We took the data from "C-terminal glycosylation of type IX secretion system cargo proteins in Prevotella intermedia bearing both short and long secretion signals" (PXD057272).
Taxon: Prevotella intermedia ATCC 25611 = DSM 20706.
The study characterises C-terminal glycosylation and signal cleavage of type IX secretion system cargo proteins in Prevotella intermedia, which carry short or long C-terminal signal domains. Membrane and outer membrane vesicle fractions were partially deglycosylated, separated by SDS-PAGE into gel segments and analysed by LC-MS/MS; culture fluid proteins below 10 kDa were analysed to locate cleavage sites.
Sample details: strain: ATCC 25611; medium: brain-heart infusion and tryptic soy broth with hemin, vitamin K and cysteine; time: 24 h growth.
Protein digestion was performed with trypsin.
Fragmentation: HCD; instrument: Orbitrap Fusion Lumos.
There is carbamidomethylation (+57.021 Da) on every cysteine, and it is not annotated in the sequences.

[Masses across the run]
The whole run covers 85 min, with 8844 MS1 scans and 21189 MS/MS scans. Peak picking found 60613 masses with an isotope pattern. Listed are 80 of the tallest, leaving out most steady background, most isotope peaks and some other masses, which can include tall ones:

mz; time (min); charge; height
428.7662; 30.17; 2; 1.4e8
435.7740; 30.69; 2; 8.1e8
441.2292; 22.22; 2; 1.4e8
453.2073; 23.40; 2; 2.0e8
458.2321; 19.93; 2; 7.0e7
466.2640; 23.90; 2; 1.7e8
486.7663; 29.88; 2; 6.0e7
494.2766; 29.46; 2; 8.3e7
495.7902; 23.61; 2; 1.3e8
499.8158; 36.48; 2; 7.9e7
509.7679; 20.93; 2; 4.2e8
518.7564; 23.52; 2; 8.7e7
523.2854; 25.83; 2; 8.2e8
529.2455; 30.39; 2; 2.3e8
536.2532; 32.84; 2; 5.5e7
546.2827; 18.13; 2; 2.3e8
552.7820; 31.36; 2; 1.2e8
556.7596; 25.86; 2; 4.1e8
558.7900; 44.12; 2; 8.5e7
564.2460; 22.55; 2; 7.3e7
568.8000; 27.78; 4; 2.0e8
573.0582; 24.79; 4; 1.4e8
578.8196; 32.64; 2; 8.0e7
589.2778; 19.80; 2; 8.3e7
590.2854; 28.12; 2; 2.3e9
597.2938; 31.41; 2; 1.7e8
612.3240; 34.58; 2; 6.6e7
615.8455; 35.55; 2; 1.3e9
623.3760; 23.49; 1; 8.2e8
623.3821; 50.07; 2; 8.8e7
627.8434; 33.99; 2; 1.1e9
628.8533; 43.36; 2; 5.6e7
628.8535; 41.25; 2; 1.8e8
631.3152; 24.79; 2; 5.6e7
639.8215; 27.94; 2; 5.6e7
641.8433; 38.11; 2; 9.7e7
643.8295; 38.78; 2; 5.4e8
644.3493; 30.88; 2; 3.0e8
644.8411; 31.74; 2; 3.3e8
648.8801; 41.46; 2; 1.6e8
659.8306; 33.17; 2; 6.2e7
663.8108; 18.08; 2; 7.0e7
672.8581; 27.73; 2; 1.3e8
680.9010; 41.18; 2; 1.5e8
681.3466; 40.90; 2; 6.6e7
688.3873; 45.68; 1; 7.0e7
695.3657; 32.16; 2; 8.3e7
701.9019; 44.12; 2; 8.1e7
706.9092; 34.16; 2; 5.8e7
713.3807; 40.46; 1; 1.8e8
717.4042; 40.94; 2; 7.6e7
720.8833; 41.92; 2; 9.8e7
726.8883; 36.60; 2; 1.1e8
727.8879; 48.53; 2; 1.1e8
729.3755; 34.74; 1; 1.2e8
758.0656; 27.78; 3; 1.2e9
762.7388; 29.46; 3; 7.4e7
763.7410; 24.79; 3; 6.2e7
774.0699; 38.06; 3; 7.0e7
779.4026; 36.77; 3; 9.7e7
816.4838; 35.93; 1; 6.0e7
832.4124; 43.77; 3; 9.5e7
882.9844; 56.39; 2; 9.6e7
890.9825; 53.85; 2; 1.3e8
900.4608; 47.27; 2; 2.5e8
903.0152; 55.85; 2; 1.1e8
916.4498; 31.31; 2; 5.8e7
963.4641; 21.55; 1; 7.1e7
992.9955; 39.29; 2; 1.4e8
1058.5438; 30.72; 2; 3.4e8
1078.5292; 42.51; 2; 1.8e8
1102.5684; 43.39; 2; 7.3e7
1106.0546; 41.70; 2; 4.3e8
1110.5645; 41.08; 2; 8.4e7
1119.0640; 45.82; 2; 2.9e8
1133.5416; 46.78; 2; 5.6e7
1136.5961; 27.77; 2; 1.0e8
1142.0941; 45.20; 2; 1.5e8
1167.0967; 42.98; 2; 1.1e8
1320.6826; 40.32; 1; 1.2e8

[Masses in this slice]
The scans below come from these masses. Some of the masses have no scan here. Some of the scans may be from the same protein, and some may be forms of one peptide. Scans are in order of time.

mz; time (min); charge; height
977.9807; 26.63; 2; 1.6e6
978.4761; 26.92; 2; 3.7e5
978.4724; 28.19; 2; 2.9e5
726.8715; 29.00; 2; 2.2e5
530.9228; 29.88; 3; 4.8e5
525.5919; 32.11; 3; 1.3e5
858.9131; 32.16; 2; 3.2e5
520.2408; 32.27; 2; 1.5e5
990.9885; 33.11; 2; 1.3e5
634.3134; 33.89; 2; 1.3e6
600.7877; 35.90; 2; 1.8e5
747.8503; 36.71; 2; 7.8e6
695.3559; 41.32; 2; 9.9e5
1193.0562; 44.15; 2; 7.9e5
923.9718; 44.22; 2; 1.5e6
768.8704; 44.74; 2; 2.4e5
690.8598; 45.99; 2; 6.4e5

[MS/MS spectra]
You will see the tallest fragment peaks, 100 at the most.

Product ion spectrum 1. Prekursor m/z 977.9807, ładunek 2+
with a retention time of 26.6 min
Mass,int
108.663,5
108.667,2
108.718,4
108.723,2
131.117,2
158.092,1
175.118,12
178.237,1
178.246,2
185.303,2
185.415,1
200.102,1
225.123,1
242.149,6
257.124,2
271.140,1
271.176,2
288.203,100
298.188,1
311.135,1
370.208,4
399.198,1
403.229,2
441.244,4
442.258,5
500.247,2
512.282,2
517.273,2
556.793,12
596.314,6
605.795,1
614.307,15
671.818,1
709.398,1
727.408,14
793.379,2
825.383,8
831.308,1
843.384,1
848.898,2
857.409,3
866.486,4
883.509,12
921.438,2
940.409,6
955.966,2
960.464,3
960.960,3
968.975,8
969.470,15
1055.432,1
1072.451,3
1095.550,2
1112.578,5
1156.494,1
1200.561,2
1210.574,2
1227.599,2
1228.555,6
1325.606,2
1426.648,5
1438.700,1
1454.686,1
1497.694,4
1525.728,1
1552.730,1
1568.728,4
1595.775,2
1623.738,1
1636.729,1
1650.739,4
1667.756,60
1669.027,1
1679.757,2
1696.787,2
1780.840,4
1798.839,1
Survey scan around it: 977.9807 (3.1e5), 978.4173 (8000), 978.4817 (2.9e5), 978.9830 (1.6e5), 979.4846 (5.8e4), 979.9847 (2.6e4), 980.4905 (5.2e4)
Proposed peptide: IQQAATDDNDRPINDIR
Reliability: secure, 99%
Interpreted peaks:
m/z 175.118: y1
m/z 288.203: y2
m/z 403.229: y3
m/z 517.273: y4
m/z 727.408: y6
m/z 883.509: y7
m/z 1112.578: y9
m/z 556.793: y9²⁺
m/z 1227.599: y10
m/z 614.307: y10²⁺
m/z 671.818: y11²⁺
m/z 793.379: y14²⁺
m/z 857.409: y15²⁺
m/z 921.438: y16²⁺
m/z 242.149: b2
m/z 370.208: b3
m/z 441.244: b4
m/z 512.282: b5
m/z 843.384: b8
m/z 1072.451: b10
m/z 1228.555: b11
m/z 1325.606: b12
m/z 1438.700: b13
m/z 1552.730: b14
m/z 1667.756: b15
m/z 1780.840: b16
m/z 158.092: y1-NH3
m/z 271.176: y2-NH3
m/z 500.247: y4-NH3
m/z 709.398: y6-H2O
m/z 866.486: y7-NH3
m/z 1095.550: y9-NH3
m/z 1210.574: y10-NH3
m/z 605.795: y10-NH3²⁺
m/z 1426.648: y12-NH3
m/z 1497.694: y13-NH3
m/z 1568.728: y14-NH3
m/z 1696.787: y15-NH3
m/z 848.898: y15-NH3²⁺
m/z 225.123: b2-NH3
m/z 1055.432: b10-NH3
m/z 1650.739: b15-NH3
m/z 1200.561: a11
m/z 968.975: prec-H2O²⁺
m/z 969.470: prec-NH3²⁺
m/z 200.102: QA internal
m/z 257.124: QQ internal
m/z 271.140: QAA internal
m/z 399.198: QQAA internal

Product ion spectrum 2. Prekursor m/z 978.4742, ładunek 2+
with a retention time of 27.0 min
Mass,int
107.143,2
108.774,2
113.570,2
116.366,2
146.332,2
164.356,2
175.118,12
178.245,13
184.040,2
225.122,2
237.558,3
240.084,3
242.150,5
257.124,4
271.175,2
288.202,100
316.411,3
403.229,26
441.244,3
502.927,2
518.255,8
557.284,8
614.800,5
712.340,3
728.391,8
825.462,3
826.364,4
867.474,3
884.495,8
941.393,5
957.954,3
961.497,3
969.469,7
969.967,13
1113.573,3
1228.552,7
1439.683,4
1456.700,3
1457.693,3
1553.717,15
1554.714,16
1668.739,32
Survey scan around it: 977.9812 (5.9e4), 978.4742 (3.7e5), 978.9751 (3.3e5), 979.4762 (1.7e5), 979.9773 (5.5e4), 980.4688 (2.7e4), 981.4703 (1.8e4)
Compared with scan 1, this peptide measures about 0.99 Da heavier. The peaks in common include that scan's b2, b4, b11, y1, y2 and y3. Moved by the same mass: that scan's b14 to 1553.717, b15 to 1668.739, y4 to 518.255, y6 to 728.391, y7 to 884.495.
Proposed peptide: IQQAATDDNDRPIN[Deamidated]DIR
Reliability: secure, 99%
Interpreted peaks:
m/z 175.118: y1
m/z 288.202: y2
m/z 403.229: y3
m/z 518.255: y4
m/z 728.391: y6
m/z 884.495: y7
m/z 557.284: y9²⁺
m/z 614.800: y10²⁺
m/z 242.150: b2
m/z 441.244: b4
m/z 1228.552: b11
m/z 1553.717: b14
m/z 1668.739: b15
m/z 271.175: y2-NH3
m/z 867.474: y7-NH3
m/z 225.122: b2-NH3
m/z 969.469: prec-H2O²⁺
m/z 969.967: prec-NH3²⁺
m/z 257.124: QQ internal
m/z 1554.714: b14 13C

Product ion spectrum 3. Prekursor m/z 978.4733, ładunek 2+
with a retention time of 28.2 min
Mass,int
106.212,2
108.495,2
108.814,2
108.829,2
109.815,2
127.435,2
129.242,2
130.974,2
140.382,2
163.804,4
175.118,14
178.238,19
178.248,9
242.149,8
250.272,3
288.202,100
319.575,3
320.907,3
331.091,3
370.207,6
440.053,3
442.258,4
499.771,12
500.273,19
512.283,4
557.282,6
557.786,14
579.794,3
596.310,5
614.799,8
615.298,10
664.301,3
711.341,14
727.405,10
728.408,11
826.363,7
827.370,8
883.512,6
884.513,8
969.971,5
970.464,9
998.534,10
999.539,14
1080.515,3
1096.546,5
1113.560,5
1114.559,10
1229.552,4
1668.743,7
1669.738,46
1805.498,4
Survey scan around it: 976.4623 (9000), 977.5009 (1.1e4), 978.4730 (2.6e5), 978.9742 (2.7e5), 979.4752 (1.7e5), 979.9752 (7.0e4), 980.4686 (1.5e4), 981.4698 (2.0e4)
The same precursor as scan 2. A modification may sit on another residue here, which would move the fragments between the two sites. Shared peaks include scan 2's b2, b15, y1, y2, y9²⁺ and y10²⁺.
Proposed peptide: IQQAATDDN[Deamidated]DRPINDIR
Reliability: secure, 99%
Interpreted peaks:
m/z 175.118: y1
m/z 288.202: y2
m/z 727.405: y6
m/z 883.512: y7
m/z 998.534: y8
m/z 499.771: y8²⁺
m/z 1113.560: y9
m/z 557.282: y9²⁺
m/z 614.799: y10²⁺
m/z 242.149: b2
m/z 370.207: b3
m/z 512.283: b5
m/z 1668.743: b15
m/z 826.363: b8-NH3
m/z 615.298: y10²⁺ 13C

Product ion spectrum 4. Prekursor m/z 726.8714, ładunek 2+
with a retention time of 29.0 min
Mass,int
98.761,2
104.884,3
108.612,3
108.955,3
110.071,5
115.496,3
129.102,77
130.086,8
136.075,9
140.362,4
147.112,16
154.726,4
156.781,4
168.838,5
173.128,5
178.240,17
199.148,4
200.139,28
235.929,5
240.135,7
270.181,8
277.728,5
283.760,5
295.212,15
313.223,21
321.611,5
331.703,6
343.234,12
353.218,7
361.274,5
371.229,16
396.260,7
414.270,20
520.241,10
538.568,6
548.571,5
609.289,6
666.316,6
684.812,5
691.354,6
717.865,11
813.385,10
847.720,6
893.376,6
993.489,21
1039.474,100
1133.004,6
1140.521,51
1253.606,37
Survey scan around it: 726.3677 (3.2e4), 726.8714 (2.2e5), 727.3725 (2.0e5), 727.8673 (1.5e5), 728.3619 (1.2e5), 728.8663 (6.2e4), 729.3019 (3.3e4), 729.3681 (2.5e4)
Proposed peptide: AKLTPELCETYK
Reliability: secure, 99%
Interpreted peaks:
m/z 147.112: y1
m/z 813.385: y6
m/z 1039.474: y8
m/z 520.241: y8²⁺
m/z 1140.521: y9
m/z 1253.606: y10
m/z 691.354: y11²⁺
m/z 200.139: b2
m/z 313.223: b3
m/z 414.270: b4
m/z 129.102: y1-H2O
m/z 130.086: y1-NH3
m/z 295.212: b3-H2O
m/z 396.260: b4-H2O
m/z 717.865: prec-H2O²⁺
m/z 343.234: KLT internal
m/z 136.075: immonium Y

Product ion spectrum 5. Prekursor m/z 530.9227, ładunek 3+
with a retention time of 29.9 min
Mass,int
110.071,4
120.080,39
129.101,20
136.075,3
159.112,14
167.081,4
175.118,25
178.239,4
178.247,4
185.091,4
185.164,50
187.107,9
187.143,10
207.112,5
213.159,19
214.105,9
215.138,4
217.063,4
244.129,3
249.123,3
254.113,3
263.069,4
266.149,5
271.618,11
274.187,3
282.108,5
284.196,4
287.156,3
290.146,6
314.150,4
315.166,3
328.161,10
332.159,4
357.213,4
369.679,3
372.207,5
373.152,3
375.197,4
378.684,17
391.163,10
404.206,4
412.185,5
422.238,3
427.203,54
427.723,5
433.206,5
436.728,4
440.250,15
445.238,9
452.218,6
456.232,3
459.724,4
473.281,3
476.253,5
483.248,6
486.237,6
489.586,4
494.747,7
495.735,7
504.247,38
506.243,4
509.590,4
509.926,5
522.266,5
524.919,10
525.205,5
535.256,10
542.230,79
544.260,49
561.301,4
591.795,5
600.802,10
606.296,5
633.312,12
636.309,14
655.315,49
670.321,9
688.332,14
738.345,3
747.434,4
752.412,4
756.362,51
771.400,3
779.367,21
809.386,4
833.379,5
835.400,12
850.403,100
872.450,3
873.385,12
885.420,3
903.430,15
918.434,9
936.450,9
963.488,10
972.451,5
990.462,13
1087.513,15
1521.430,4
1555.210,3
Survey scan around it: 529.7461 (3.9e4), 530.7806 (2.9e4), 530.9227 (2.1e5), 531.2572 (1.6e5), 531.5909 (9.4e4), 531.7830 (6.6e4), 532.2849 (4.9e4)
Proposed peptide: M[Oxidation]DKIPSFTIDHDR
Reliability: secure, 99%
Interpreted peaks:
m/z 175.118: y1
m/z 290.146: y2
m/z 427.203: y3
m/z 214.105: y3²⁺
m/z 542.230: y4
m/z 271.618: y4²⁺
m/z 655.315: y5
m/z 328.161: y5²⁺
m/z 756.362: y6
m/z 378.684: y6²⁺
m/z 903.430: y7
m/z 452.218: y7²⁺
m/z 990.462: y8
m/z 495.735: y8²⁺
m/z 1087.513: y9
m/z 544.260: y9²⁺
m/z 600.802: y10²⁺
m/z 263.069: b2
m/z 391.163: b3
m/z 504.247: b4
m/z 688.332: b6
m/z 835.400: b7
m/z 936.450: b8
m/z 525.205: y4-NH3
m/z 738.345: y6-H2O
m/z 369.679: y6-H2O²⁺
m/z 885.420: y7-H2O
m/z 972.451: y8-H2O
m/z 535.256: y9-H2O²⁺
m/z 591.795: y10-H2O²⁺
m/z 373.152: b3-H2O
m/z 440.250: b4-CH4SO
m/z 486.237: b4-H2O
m/z 670.321: b6-H2O
m/z 771.400: b7-CH4SO
m/z 872.450: b8-CH4SO
m/z 918.434: b8-H2O
m/z 459.724: b8-H2O²⁺
m/z 476.253: a4
m/z 509.590: prec-CH4SO³⁺
m/z 524.919: prec-H2O³⁺
m/z 167.081: PS-H2O internal
m/z 185.091: PS internal
m/z 187.143: TI-CO internal
m/z 215.138: TI internal
m/z 244.129: DK internal
m/z 249.123: FT internal
m/z 314.150: PSF-H2O internal
m/z 332.159: PSF internal
m/z 357.213: DKI internal
m/z 433.206: PSFT internal
m/z 110.071: immonium H
m/z 120.080: immonium F
m/z 509.926: prec-CH4SO³⁺ 13C

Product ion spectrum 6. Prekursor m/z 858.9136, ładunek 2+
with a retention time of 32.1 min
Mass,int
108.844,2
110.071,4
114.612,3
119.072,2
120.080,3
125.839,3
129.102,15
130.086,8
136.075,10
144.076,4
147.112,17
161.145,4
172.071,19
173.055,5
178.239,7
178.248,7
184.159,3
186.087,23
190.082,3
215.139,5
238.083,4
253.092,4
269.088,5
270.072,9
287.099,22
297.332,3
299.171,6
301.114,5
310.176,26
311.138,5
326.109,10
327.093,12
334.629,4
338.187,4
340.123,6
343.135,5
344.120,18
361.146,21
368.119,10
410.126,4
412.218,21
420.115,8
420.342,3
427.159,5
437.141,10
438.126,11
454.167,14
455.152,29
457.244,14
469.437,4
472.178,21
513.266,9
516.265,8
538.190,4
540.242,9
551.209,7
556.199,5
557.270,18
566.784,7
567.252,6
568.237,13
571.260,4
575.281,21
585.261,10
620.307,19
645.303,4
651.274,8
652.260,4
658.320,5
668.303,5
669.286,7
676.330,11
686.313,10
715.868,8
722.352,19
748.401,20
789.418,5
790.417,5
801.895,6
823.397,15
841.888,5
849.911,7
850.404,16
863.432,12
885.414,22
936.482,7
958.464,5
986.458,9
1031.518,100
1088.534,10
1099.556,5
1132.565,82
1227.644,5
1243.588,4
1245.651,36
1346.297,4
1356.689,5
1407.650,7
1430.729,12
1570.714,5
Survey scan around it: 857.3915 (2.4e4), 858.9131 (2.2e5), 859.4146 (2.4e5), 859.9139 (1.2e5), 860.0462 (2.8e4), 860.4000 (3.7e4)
Proposed peptide: NGDGQITPADKYFYK
Reliability: secure, 99%
Interpreted peaks:
m/z 147.112: y1
m/z 310.176: y2
m/z 457.244: y3
m/z 620.307: y4
m/z 748.401: y5
m/z 863.432: y6
m/z 1031.518: y8
m/z 516.265: y8²⁺
m/z 1132.565: y9
m/z 566.784: y9²⁺
m/z 1245.651: y10
m/z 1430.729: y12
m/z 715.868: y12²⁺
m/z 801.895: y14²⁺
m/z 172.071: b2
m/z 287.099: b3
m/z 344.120: b4
m/z 472.178: b5
m/z 585.261: b6
m/z 686.313: b7
m/z 1407.650: b13
m/z 1570.714: b14
m/z 129.102: y1-H2O
m/z 130.086: y1-NH3
m/z 1227.644: y10-H2O
m/z 1356.689: y11-NH3
m/z 269.088: b3-H2O
m/z 270.072: b3-NH3
m/z 326.109: b4-H2O
m/z 327.093: b4-NH3
m/z 454.167: b5-H2O
m/z 455.152: b5-NH3
m/z 567.252: b6-H2O
m/z 568.237: b6-NH3
m/z 668.303: b7-H2O
m/z 669.286: b7-NH3
m/z 144.076: a2
m/z 557.270: a6
m/z 849.911: prec-H2O²⁺
m/z 850.404: prec-NH3²⁺
m/z 173.055: GD internal
m/z 186.087: GQ internal
m/z 215.139: IT internal
m/z 299.171: GQI internal
m/z 301.114: DGQ internal
m/z 311.138: YF internal
m/z 412.218: PADK internal
m/z 575.281: PADKY internal
m/z 722.352: PADKYF internal
m/z 120.080: immonium F
m/z 136.075: immonium Y

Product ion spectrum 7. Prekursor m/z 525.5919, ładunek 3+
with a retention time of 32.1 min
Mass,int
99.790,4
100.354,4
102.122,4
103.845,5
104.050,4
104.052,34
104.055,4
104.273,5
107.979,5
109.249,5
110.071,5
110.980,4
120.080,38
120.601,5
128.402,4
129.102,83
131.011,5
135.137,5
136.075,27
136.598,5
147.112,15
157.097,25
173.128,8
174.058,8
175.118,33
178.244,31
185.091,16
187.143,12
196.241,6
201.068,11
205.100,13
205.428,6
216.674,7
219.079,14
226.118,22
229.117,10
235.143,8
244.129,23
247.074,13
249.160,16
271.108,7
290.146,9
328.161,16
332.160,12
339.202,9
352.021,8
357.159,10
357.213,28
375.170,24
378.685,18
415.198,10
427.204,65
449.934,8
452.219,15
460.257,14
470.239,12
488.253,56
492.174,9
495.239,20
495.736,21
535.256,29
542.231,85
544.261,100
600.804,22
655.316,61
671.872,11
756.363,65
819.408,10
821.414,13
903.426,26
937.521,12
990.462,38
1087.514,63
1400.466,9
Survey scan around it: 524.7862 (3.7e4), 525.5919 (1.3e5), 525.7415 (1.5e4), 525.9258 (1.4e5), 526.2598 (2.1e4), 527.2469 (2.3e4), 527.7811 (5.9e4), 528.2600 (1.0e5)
Against scan 5, this peptide measures about 15.99 Da lighter. Recurring here: scan 5's y6²⁺, y7, y7²⁺, y8, y8²⁺, y9, y9²⁺ and y10²⁺. Moved by the same mass: scan 5's b2 to 247.074, b3 to 375.170, b4 to 488.253, b7 to 819.408.
Proposed peptide: MDKIPSFTIDHDR
Reliability: secure, 99%
Interpreted peaks:
m/z 175.118: y1
m/z 290.146: y2
m/z 427.204: y3
m/z 542.231: y4
m/z 655.316: y5
m/z 328.161: y5²⁺
m/z 756.363: y6
m/z 378.685: y6²⁺
m/z 903.426: y7
m/z 452.219: y7²⁺
m/z 990.462: y8
m/z 495.736: y8²⁺
m/z 1087.514: y9
m/z 544.261: y9²⁺
m/z 600.804: y10²⁺
m/z 247.074: b2
m/z 375.170: b3
m/z 488.253: b4
m/z 819.408: b7
m/z 205.100: y3-H2O²⁺
m/z 535.256: y9-H2O²⁺
m/z 357.159: b3-H2O
m/z 470.239: b4-H2O
m/z 219.079: a2
m/z 460.257: a4
m/z 157.097: PS-CO internal
m/z 185.091: PS internal
m/z 229.117: ID internal
m/z 244.129: DK internal
m/z 332.160: PSF internal
m/z 357.213: DKI internal
m/z 104.052: immonium M
m/z 110.071: immonium H
m/z 120.080: immonium F

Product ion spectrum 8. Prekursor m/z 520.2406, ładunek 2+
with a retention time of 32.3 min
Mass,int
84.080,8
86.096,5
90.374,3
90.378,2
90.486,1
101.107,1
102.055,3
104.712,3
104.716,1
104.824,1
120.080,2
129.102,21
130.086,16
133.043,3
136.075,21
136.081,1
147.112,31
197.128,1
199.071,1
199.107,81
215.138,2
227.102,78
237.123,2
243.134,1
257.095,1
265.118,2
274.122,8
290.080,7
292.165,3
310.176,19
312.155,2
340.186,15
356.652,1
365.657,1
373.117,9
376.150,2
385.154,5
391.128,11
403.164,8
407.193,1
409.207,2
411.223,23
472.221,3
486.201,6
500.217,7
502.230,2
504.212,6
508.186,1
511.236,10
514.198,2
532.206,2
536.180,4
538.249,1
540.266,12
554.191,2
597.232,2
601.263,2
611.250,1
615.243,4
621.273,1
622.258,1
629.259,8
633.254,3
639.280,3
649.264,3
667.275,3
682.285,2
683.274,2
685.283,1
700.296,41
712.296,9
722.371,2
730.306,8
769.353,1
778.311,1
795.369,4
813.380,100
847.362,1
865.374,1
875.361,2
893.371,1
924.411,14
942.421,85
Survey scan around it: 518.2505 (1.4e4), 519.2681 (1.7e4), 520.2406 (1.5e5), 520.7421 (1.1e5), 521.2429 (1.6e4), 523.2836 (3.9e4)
Proposed peptide: PELCETYK
Reliability: secure, 99%
Interpreted peaks:
m/z 147.112: y1
m/z 310.176: y2
m/z 411.223: y3
m/z 540.266: y4
m/z 700.296: y5
m/z 813.380: y6
m/z 407.193: y6²⁺
m/z 942.421: y7
m/z 227.102: b2
m/z 340.186: b3
m/z 500.217: b4
m/z 629.259: b5
m/z 730.306: b6
m/z 893.371: b7
m/z 129.102: y1-H2O
m/z 130.086: y1-NH3
m/z 292.165: y2-H2O
m/z 682.285: y5-H2O
m/z 683.274: y5-NH3
m/z 795.369: y6-H2O
m/z 924.411: y7-H2O
m/z 611.250: b5-H2O
m/z 712.296: b6-H2O
m/z 875.361: b7-H2O
m/z 199.107: a2
m/z 472.221: a4
m/z 601.263: a5
m/z 865.374: a7
m/z 511.236: prec-H2O²⁺
m/z 215.138: EL-CO internal
m/z 237.123: TY-CO internal
m/z 243.134: EL internal
m/z 265.118: TY internal
m/z 274.122: LC internal
m/z 290.080: CE internal
m/z 373.117: CET-H2O internal
m/z 385.154: ELC-H2O internal
m/z 391.128: CET internal
m/z 403.164: ELC internal
m/z 504.212: LCET internal
m/z 532.206: ELCE internal
m/z 554.191: CETY internal
m/z 84.080: immonium K-NH3
m/z 86.096: immonium L/I
m/z 101.107: immonium K
m/z 102.055: immonium E
m/z 133.043: immonium C(cam)
m/z 136.075: immonium Y

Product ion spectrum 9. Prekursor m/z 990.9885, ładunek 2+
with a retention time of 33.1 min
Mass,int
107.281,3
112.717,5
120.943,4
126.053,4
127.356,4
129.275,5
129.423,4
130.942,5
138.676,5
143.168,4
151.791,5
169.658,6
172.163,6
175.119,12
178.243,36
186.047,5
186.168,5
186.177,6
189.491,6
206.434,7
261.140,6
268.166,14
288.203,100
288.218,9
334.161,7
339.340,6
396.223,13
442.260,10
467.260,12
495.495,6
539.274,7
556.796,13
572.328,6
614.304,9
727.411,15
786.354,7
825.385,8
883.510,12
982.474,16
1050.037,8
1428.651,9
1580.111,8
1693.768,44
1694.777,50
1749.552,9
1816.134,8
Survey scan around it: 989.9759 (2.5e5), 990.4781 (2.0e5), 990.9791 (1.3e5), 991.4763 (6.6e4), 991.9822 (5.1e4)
Relative to scan 1, this peptide measures about 26.02 Da heavier. The peaks in common include that scan's y1, y2, y6, y7, y9²⁺ and y10²⁺. Shifted by that mass: that scan's b2 to 268.166, b3 to 396.223, b4 to 467.260, b15 to 1693.768.
Proposed peptide: [Delta:H(2)C(2)]-IQQAATDDNDRPINDIR
Reliability: probable, 90%
Interpreted peaks:
m/z 175.119: y1
m/z 288.203: y2
m/z 727.411: y6
m/z 883.510: y7
m/z 556.796: y9²⁺
m/z 614.304: y10²⁺
m/z 268.166: b2
m/z 396.223: b3
m/z 467.260: b4
m/z 1693.768: b15
m/z 982.474: prec-NH3²⁺
m/z 1694.777: b15 13C

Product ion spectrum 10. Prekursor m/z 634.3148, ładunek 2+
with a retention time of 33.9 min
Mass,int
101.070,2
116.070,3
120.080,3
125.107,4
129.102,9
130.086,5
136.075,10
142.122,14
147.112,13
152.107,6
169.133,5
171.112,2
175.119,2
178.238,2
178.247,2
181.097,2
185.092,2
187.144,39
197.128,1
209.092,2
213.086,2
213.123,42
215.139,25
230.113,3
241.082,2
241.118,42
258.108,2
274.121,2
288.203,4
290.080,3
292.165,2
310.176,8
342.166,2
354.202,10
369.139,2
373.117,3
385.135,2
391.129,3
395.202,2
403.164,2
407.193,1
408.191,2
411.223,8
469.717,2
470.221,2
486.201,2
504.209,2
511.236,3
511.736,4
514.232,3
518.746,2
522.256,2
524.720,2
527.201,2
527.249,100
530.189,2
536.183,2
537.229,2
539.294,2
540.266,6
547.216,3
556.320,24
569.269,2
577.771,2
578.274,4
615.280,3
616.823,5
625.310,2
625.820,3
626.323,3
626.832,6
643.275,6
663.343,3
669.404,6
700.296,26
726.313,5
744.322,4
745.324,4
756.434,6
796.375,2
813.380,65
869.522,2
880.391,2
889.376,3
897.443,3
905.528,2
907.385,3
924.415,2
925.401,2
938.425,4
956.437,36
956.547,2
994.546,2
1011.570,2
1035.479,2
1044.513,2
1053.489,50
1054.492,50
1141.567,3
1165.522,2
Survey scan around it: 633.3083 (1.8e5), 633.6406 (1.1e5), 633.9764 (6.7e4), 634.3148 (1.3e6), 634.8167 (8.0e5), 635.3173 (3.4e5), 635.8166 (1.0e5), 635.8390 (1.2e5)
Compared with scan 8, the neutral mass is about 228.15 Da heavier. Recurring here: scan 8's y1, y2, y3, y4, y5, y6 and y6²⁺.
Proposed peptide: LTPE[Methyl]LCETYK
Reliability: probable, 90%
Interpreted peaks:
m/z 147.112: y1
m/z 310.176: y2
m/z 411.223: y3
m/z 540.266: y4
m/z 700.296: y5
m/z 813.380: y6
m/z 407.193: y6²⁺
m/z 956.437: y7
m/z 1053.489: y8
m/z 527.249: y8²⁺
m/z 577.771: y9²⁺
m/z 215.139: b2
m/z 129.102: y1-H2O
m/z 130.086: y1-NH3
m/z 292.165: y2-H2O
m/z 522.256: y4-H2O
m/z 938.425: y7-H2O
m/z 469.717: y7-H2O²⁺
m/z 1035.479: y8-H2O
m/z 197.128: b2-H2O
m/z 187.144: a2
m/z 625.310: prec-H2O²⁺
m/z 213.123: PE[Methyl]-CO internal
m/z 241.118: PE[Methyl] internal
m/z 274.121: LC internal
m/z 290.080: CE internal
m/z 342.166: TPE[Methyl] internal
m/z 354.202: PE[Methyl]L internal
m/z 373.117: CET-H2O internal
m/z 391.129: CET internal
m/z 403.164: LCE internal
m/z 504.209: LCET internal
m/z 514.232: PE[Methyl]LC internal
m/z 643.275: PE[Methyl]LCE internal
m/z 744.322: PE[Methyl]LCET internal
m/z 136.075: immonium Y
m/z 470.221: y7-H2O²⁺ 13C
m/z 1054.492: y8 13C

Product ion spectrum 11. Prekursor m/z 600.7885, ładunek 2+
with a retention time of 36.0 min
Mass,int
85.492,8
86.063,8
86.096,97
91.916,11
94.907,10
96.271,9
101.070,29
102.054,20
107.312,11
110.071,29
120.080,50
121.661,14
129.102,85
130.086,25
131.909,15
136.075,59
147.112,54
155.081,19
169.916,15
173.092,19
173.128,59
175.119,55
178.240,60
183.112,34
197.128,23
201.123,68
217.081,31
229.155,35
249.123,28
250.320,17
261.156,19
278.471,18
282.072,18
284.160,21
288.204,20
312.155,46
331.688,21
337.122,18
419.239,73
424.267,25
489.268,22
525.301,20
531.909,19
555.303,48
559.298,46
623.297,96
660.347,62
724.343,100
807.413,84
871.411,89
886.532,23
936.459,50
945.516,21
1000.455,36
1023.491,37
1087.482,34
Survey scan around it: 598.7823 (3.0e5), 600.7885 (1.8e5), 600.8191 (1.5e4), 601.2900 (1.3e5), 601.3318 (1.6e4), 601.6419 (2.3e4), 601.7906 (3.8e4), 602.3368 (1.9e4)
Proposed peptide: LSEFTGM[Oxidation]PFR
Reliability: secure, 99%
Interpreted peaks:
m/z 175.119: y1
m/z 419.239: y3
m/z 623.297: y5
m/z 312.155: y5²⁺
m/z 724.343: y6
m/z 871.411: y7
m/z 1000.455: y8
m/z 1087.482: y9
m/z 201.123: b2
m/z 559.298: y5-CH4SO
m/z 660.347: y6-CH4SO
m/z 807.413: y7-CH4SO
m/z 936.459: y8-CH4SO
m/z 1023.491: y9-CH4SO
m/z 183.112: b2-H2O
m/z 173.128: a2
m/z 217.081: SE internal
m/z 249.123: FT internal
m/z 86.096: immonium L/I
m/z 102.054: immonium E
m/z 120.080: immonium F

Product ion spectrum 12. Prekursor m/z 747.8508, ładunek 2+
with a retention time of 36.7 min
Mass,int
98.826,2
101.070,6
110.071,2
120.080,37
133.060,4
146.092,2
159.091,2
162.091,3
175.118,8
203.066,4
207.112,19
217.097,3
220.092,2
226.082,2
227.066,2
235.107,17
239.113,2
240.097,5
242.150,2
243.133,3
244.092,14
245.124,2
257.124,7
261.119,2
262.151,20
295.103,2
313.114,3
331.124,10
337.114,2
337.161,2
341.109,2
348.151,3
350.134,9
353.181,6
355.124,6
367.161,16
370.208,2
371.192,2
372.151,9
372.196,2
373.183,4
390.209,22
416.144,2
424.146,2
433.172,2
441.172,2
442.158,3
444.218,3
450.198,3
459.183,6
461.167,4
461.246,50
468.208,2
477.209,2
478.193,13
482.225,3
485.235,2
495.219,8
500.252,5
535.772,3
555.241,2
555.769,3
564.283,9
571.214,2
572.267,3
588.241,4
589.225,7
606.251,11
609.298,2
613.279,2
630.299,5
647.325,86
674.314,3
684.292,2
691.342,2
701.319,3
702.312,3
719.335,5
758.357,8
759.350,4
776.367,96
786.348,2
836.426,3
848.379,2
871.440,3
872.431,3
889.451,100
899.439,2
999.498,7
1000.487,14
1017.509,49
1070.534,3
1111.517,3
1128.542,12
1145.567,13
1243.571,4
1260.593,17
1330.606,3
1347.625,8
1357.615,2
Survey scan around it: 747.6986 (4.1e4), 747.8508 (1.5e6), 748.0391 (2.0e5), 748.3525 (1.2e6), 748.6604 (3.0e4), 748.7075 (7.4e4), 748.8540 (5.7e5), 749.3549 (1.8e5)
Proposed peptide: FSDQQLEWAQSR
Reliability: secure, 99%
Interpreted peaks:
m/z 175.118: y1
m/z 262.151: y2
m/z 390.209: y3
m/z 461.246: y4
m/z 647.325: y5
m/z 776.367: y6
m/z 889.451: y7
m/z 1017.509: y8
m/z 1145.567: y9
m/z 1260.593: y10
m/z 1347.625: y11
m/z 674.314: y11²⁺
m/z 235.107: b2
m/z 350.134: b3
m/z 478.193: b4
m/z 606.251: b5
m/z 719.335: b6
m/z 848.379: b7
m/z 245.124: y2-NH3
m/z 372.196: y3-H2O
m/z 373.183: y3-NH3
m/z 444.218: y4-NH3
m/z 630.299: y5-NH3
m/z 758.357: y6-H2O
m/z 871.440: y7-H2O
m/z 872.431: y7-NH3
m/z 999.498: y8-H2O
m/z 1000.487: y8-NH3
m/z 500.252: y8-H2O²⁺
m/z 1128.542: y9-NH3
m/z 564.283: y9-H2O²⁺
m/z 1243.571: y10-NH3
m/z 1330.606: y11-NH3
m/z 217.097: b2-H2O
m/z 461.167: b4-NH3
m/z 588.241: b5-H2O
m/z 589.225: b5-NH3
m/z 701.319: b6-H2O
m/z 702.312: b6-NH3
m/z 207.112: a2
m/z 450.198: a4
m/z 691.342: a6
m/z 203.066: SD internal
m/z 242.150: QL internal
m/z 243.133: LE internal
m/z 244.092: DQ internal
m/z 257.124: QQ internal
m/z 313.114: SDQ-H2O internal
m/z 331.124: SDQ internal
m/z 353.181: QLE-H2O internal
m/z 370.208: QQL internal
m/z 371.192: QLE internal
m/z 372.151: DQQ internal
m/z 459.183: SDQQ internal
m/z 485.235: DQQL internal
m/z 101.070: immonium Q
m/z 120.080: immonium F
m/z 159.091: immonium W

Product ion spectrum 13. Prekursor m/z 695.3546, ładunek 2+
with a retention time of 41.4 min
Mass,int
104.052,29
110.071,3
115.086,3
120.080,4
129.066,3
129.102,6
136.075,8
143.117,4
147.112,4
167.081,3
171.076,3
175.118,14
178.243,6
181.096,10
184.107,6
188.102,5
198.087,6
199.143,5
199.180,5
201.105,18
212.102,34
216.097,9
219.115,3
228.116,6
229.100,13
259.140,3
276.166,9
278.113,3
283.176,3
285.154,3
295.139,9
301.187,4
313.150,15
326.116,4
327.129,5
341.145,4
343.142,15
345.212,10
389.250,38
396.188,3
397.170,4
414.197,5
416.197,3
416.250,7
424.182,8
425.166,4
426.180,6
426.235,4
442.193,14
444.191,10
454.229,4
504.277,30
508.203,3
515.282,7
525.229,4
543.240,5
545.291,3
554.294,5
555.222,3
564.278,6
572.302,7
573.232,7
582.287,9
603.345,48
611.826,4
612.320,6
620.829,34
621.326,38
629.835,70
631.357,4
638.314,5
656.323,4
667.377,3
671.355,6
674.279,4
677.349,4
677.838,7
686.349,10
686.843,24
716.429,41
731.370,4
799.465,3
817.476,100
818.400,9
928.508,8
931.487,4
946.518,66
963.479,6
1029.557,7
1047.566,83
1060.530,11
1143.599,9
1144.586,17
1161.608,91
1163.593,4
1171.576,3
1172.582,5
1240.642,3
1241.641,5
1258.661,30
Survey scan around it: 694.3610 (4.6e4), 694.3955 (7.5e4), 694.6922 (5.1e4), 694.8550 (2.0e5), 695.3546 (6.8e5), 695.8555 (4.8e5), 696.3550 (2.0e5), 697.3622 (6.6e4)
Proposed peptide: MPNTETLVDITR
Reliability: secure, 99%
Interpreted peaks:
m/z 175.118: y1
m/z 276.166: y2
m/z 389.250: y3
m/z 504.277: y4
m/z 603.345: y5
m/z 716.429: y6
m/z 817.476: y7
m/z 946.518: y8
m/z 1047.566: y9
m/z 1161.608: y10
m/z 1258.661: y11
m/z 629.835: y11²⁺
m/z 229.100: b2
m/z 343.142: b3
m/z 444.191: b4
m/z 573.232: b5
m/z 674.279: b6
m/z 259.140: y2-NH3
m/z 799.465: y7-H2O
m/z 928.508: y8-H2O
m/z 1029.557: y9-H2O
m/z 515.282: y9-H2O²⁺
m/z 1143.599: y10-H2O
m/z 1144.586: y10-NH3
m/z 572.302: y10-H2O²⁺
m/z 1240.642: y11-H2O
m/z 1241.641: y11-NH3
m/z 620.829: y11-H2O²⁺
m/z 621.326: y11-NH3²⁺
m/z 326.116: b3-NH3
m/z 426.180: b4-H2O
m/z 555.222: b5-H2O
m/z 201.105: a2
m/z 416.197: a4
m/z 686.349: prec-H2O²⁺
m/z 686.843: prec-NH3²⁺
m/z 184.107: PN-CO internal
m/z 212.102: PN internal
m/z 295.139: PNT-H2O internal
m/z 313.150: PNT internal
m/z 442.193: PNTE internal
m/z 543.240: PNTET internal
m/z 656.323: PNTETL internal
m/z 104.052: immonium M
Another precursor seems to contribute: GTGIELSWEAPTK (2+), giving y1 147.112, b3 216.097, y3 345.212, y4 416.250, y5 545.291, y6 731.370, y7 818.400, y8 931.487, y9 1060.530

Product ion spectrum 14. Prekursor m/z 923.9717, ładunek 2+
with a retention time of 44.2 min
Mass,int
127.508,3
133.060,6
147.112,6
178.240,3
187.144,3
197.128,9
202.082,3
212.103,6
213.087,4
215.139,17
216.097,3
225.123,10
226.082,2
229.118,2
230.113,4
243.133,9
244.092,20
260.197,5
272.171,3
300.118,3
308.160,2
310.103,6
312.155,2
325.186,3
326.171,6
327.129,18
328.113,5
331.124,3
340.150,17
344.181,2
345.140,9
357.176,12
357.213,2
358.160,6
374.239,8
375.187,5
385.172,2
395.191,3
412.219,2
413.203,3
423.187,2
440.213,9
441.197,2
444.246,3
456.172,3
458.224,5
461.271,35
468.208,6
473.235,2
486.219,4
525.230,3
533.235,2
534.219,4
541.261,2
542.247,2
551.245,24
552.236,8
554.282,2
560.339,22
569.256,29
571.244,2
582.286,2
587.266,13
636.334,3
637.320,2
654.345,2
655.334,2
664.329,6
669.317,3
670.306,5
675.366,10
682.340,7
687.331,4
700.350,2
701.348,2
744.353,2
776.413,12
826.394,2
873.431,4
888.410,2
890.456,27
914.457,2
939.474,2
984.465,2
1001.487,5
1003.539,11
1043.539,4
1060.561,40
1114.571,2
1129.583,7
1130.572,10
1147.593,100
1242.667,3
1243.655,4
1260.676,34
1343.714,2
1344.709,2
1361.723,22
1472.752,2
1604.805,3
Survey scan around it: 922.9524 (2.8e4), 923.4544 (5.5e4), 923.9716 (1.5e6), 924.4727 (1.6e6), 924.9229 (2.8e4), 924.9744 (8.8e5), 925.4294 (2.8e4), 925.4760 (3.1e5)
Proposed peptide: ELDQTISGLNTDVSNLK
Reliability: secure, 99%
Interpreted peaks:
m/z 147.112: y1
m/z 260.197: y2
m/z 374.239: y3
m/z 461.271: y4
m/z 560.339: y5
m/z 675.366: y6
m/z 776.413: y7
m/z 890.456: y8
m/z 1003.539: y9
m/z 1060.561: y10
m/z 1147.593: y11
m/z 1260.676: y12
m/z 1361.723: y13
m/z 1604.805: y15
m/z 243.133: b2
m/z 358.160: b3
m/z 486.219: b4
m/z 587.266: b5
m/z 700.350: b6
m/z 357.213: y3-NH3
m/z 444.246: y4-NH3
m/z 873.431: y8-NH3
m/z 1043.539: y10-NH3
m/z 1129.583: y11-H2O
m/z 1130.572: y11-NH3
m/z 1242.667: y12-H2O
m/z 1243.655: y12-NH3
m/z 1343.714: y13-H2O
m/z 1344.709: y13-NH3
m/z 1472.752: y14-NH3
m/z 225.123: b2-H2O
m/z 340.150: b3-H2O
m/z 468.208: b4-H2O
m/z 569.256: b5-H2O
m/z 682.340: b6-H2O
m/z 826.394: b8-H2O
m/z 939.474: b9-H2O
m/z 215.139: a2
m/z 458.224: a4
m/z 202.082: SN internal
m/z 212.103: QT-H2O internal
m/z 216.097: NT internal
m/z 229.118: LD internal
m/z 230.113: QT internal
m/z 244.092: DQ internal
m/z 327.129: DQT-H2O internal
m/z 331.124: NTD internal
m/z 345.140: DQT internal
m/z 357.176: LDQ internal

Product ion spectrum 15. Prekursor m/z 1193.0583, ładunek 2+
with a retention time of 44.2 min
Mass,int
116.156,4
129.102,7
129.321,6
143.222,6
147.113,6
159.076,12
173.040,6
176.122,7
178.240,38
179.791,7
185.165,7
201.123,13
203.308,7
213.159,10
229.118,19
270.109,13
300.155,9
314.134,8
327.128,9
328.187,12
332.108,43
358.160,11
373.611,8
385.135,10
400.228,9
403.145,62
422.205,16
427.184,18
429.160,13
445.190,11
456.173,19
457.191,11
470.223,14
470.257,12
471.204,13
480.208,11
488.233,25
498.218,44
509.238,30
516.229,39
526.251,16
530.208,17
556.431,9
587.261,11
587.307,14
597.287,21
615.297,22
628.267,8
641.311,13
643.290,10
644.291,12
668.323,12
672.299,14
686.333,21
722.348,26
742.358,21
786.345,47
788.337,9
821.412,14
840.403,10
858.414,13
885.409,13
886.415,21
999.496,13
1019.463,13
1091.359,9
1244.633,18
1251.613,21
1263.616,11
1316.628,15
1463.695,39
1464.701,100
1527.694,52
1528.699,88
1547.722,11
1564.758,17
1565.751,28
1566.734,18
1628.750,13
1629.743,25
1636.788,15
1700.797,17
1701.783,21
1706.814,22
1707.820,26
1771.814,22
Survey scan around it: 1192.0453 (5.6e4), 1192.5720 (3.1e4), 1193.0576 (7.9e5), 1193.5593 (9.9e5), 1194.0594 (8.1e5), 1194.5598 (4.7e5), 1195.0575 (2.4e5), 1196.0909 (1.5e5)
Proposed peptide: ASEDLVAATPDTTDLVNYSGAM[Oxidation]K
Reliability: secure, 99%
Interpreted peaks:
m/z 147.113: y1
m/z 422.205: y4
m/z 509.238: y5
m/z 672.299: y6
m/z 786.345: y7
m/z 885.409: y8
m/z 1527.694: y14
m/z 1628.750: y15
m/z 159.076: b2
m/z 403.145: b4
m/z 516.229: b5
m/z 615.297: b6
m/z 686.333: b7
m/z 858.414: b9
m/z 129.102: y1-H2O
m/z 722.348: y7-CH4SO
m/z 821.412: y8-CH4SO
m/z 1251.613: y12-CH4SO
m/z 1463.695: y14-CH4SO
m/z 1706.814: y17-CH4SO
m/z 270.109: b3-H2O
m/z 385.135: b4-H2O
m/z 498.218: b5-H2O
m/z 597.287: b6-H2O
m/z 668.323: b7-H2O
m/z 840.403: b9-H2O
m/z 488.233: a5
m/z 314.134: TPD internal
m/z 328.187: DLV internal
m/z 332.108: SED internal
m/z 358.160: EDL internal
m/z 445.190: SEDL internal
m/z 530.208: PDTTD internal
m/z 643.290: PDTTDL internal
m/z 1528.699: y14 13C
m/z 1707.820: y17-CH4SO 13C

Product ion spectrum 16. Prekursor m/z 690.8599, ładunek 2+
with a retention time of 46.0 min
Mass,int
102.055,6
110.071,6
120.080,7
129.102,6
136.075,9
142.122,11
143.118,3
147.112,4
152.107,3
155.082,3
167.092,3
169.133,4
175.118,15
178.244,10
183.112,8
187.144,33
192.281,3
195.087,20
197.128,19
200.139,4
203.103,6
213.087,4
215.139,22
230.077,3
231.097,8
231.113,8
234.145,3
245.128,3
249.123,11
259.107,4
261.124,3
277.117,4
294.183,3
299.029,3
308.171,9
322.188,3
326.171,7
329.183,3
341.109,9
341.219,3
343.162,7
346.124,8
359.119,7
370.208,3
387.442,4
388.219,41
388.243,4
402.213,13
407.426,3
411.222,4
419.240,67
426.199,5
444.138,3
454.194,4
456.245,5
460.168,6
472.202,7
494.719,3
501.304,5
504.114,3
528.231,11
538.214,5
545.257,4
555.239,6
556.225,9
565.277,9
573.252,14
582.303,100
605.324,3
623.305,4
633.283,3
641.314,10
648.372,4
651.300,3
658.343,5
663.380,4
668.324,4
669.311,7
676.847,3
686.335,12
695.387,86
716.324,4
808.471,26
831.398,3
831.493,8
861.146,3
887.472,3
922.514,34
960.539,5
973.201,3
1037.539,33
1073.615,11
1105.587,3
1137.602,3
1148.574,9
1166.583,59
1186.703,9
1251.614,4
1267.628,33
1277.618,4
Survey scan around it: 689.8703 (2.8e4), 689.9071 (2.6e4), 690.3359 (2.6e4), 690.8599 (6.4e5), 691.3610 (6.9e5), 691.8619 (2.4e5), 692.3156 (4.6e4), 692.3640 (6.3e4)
Proposed peptide: ITEDNLIYPFR
Reliability: secure, 99%
Interpreted peaks:
m/z 175.118: y1
m/z 322.188: y2
m/z 419.240: y3
m/z 582.303: y4
m/z 695.387: y5
m/z 808.471: y6
m/z 922.514: y7
m/z 1037.539: y8
m/z 1166.583: y9
m/z 1267.628: y10
m/z 215.139: b2
m/z 573.252: b5
m/z 686.335: b6
m/z 402.213: y3-NH3
m/z 565.277: y4-NH3
m/z 1148.574: y9-H2O
m/z 197.128: b2-H2O
m/z 326.171: b3-H2O
m/z 555.239: b5-H2O
m/z 556.225: b5-NH3
m/z 668.324: b6-H2O
m/z 669.311: b6-NH3
m/z 187.144: a2
m/z 545.257: a5
m/z 658.343: a6
m/z 203.103: TE-CO internal
m/z 213.087: TE-H2O internal
m/z 230.077: DN internal
m/z 231.097: TE internal
m/z 245.128: PF internal
m/z 261.124: YP internal
m/z 341.109: EDN-H2O internal
m/z 341.219: NLI internal
m/z 343.162: DNL internal
m/z 346.124: TED internal
m/z 359.119: EDN internal
m/z 456.245: DNLI internal
m/z 460.168: TEDN internal
m/z 472.202: EDNL internal
m/z 102.055: immonium E
m/z 120.080: immonium F
m/z 136.075: immonium Y

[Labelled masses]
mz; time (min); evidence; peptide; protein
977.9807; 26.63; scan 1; IQQAATDDNDRPINDIR; peptidylprolyl isomerase (A0A2M8TPZ3)
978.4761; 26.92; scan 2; IQQAATDDNDRPIN[Deamidated]DIR; peptidylprolyl isomerase (A0A2M8TPZ3)
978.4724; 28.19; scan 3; IQQAATDDN[Deamidated]DRPINDIR; peptidylprolyl isomerase (A0A2M8TPZ3)
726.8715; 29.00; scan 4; AKLTPELCETYK; peptidylprolyl isomerase (A0A2M8TPZ3)
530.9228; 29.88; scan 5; M[Oxidation]DKIPSFTIDHDR; S-ribosylhomocysteine lyase (A0A0S3UM00)
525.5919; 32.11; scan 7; MDKIPSFTIDHDR; S-ribosylhomocysteine lyase (A0A0S3UM00)
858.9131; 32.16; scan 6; NGDGQITPADKYFYK; SusC/RagA family protein (A0AAJ3RIA0)
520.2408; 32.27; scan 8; PELCETYK; peptidylprolyl isomerase (A0A2M8TPZ3)
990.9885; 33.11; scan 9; [Delta:H(2)C(2)]-IQQAATDDNDRPINDIR; peptidylprolyl isomerase (A0A2M8TPZ3)
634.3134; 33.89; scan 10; LTPE[Methyl]LCETYK; peptidylprolyl isomerase (A0A2M8TPZ3)
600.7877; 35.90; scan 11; LSEFTGM[Oxidation]PFR; aspA
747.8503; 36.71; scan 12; FSDQQLEWAQSR; peptidylprolyl isomerase (A0A2M8TPZ3)
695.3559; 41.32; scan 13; MPNTETLVDITR; NADP-dependent malic enzyme (A0A2D3LMK7)
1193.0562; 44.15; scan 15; ASEDLVAATPDTTDLVNYSGAM[Oxidation]K; aspA
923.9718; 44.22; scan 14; ELDQTISGLNTDVSNLK; Phosphonate ABC transporter phosphate-binding periplasmic component (A0A1P8JM30)
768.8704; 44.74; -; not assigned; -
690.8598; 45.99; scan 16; ITEDNLIYPFR; S-ribosylhomocysteine lyase (A0A0S3UM00)

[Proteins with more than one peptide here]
- Scans 1, 2, 3, 4, 8, 9, 10 and 12: 5 peptides of peptidylprolyl isomerase (CTM58_13345, A0A2M8TPZ3). These scans cover residues 143-154, 163-174 and 202-218 of its 226 residues.
- Scans 5, 7 and 16: 2 peptides of S-ribosylhomocysteine lyase (PIOMA14_I_1967, A0A0S3UM00). These scans cover residues 1-13 and 150-160 of its 162 residues.
- Scans 11 and 15: 2 peptides of Aspartate ammonia-lyase (aspA, A0A2M8TWL4). These scans cover residues 257-289 of its 474 residues.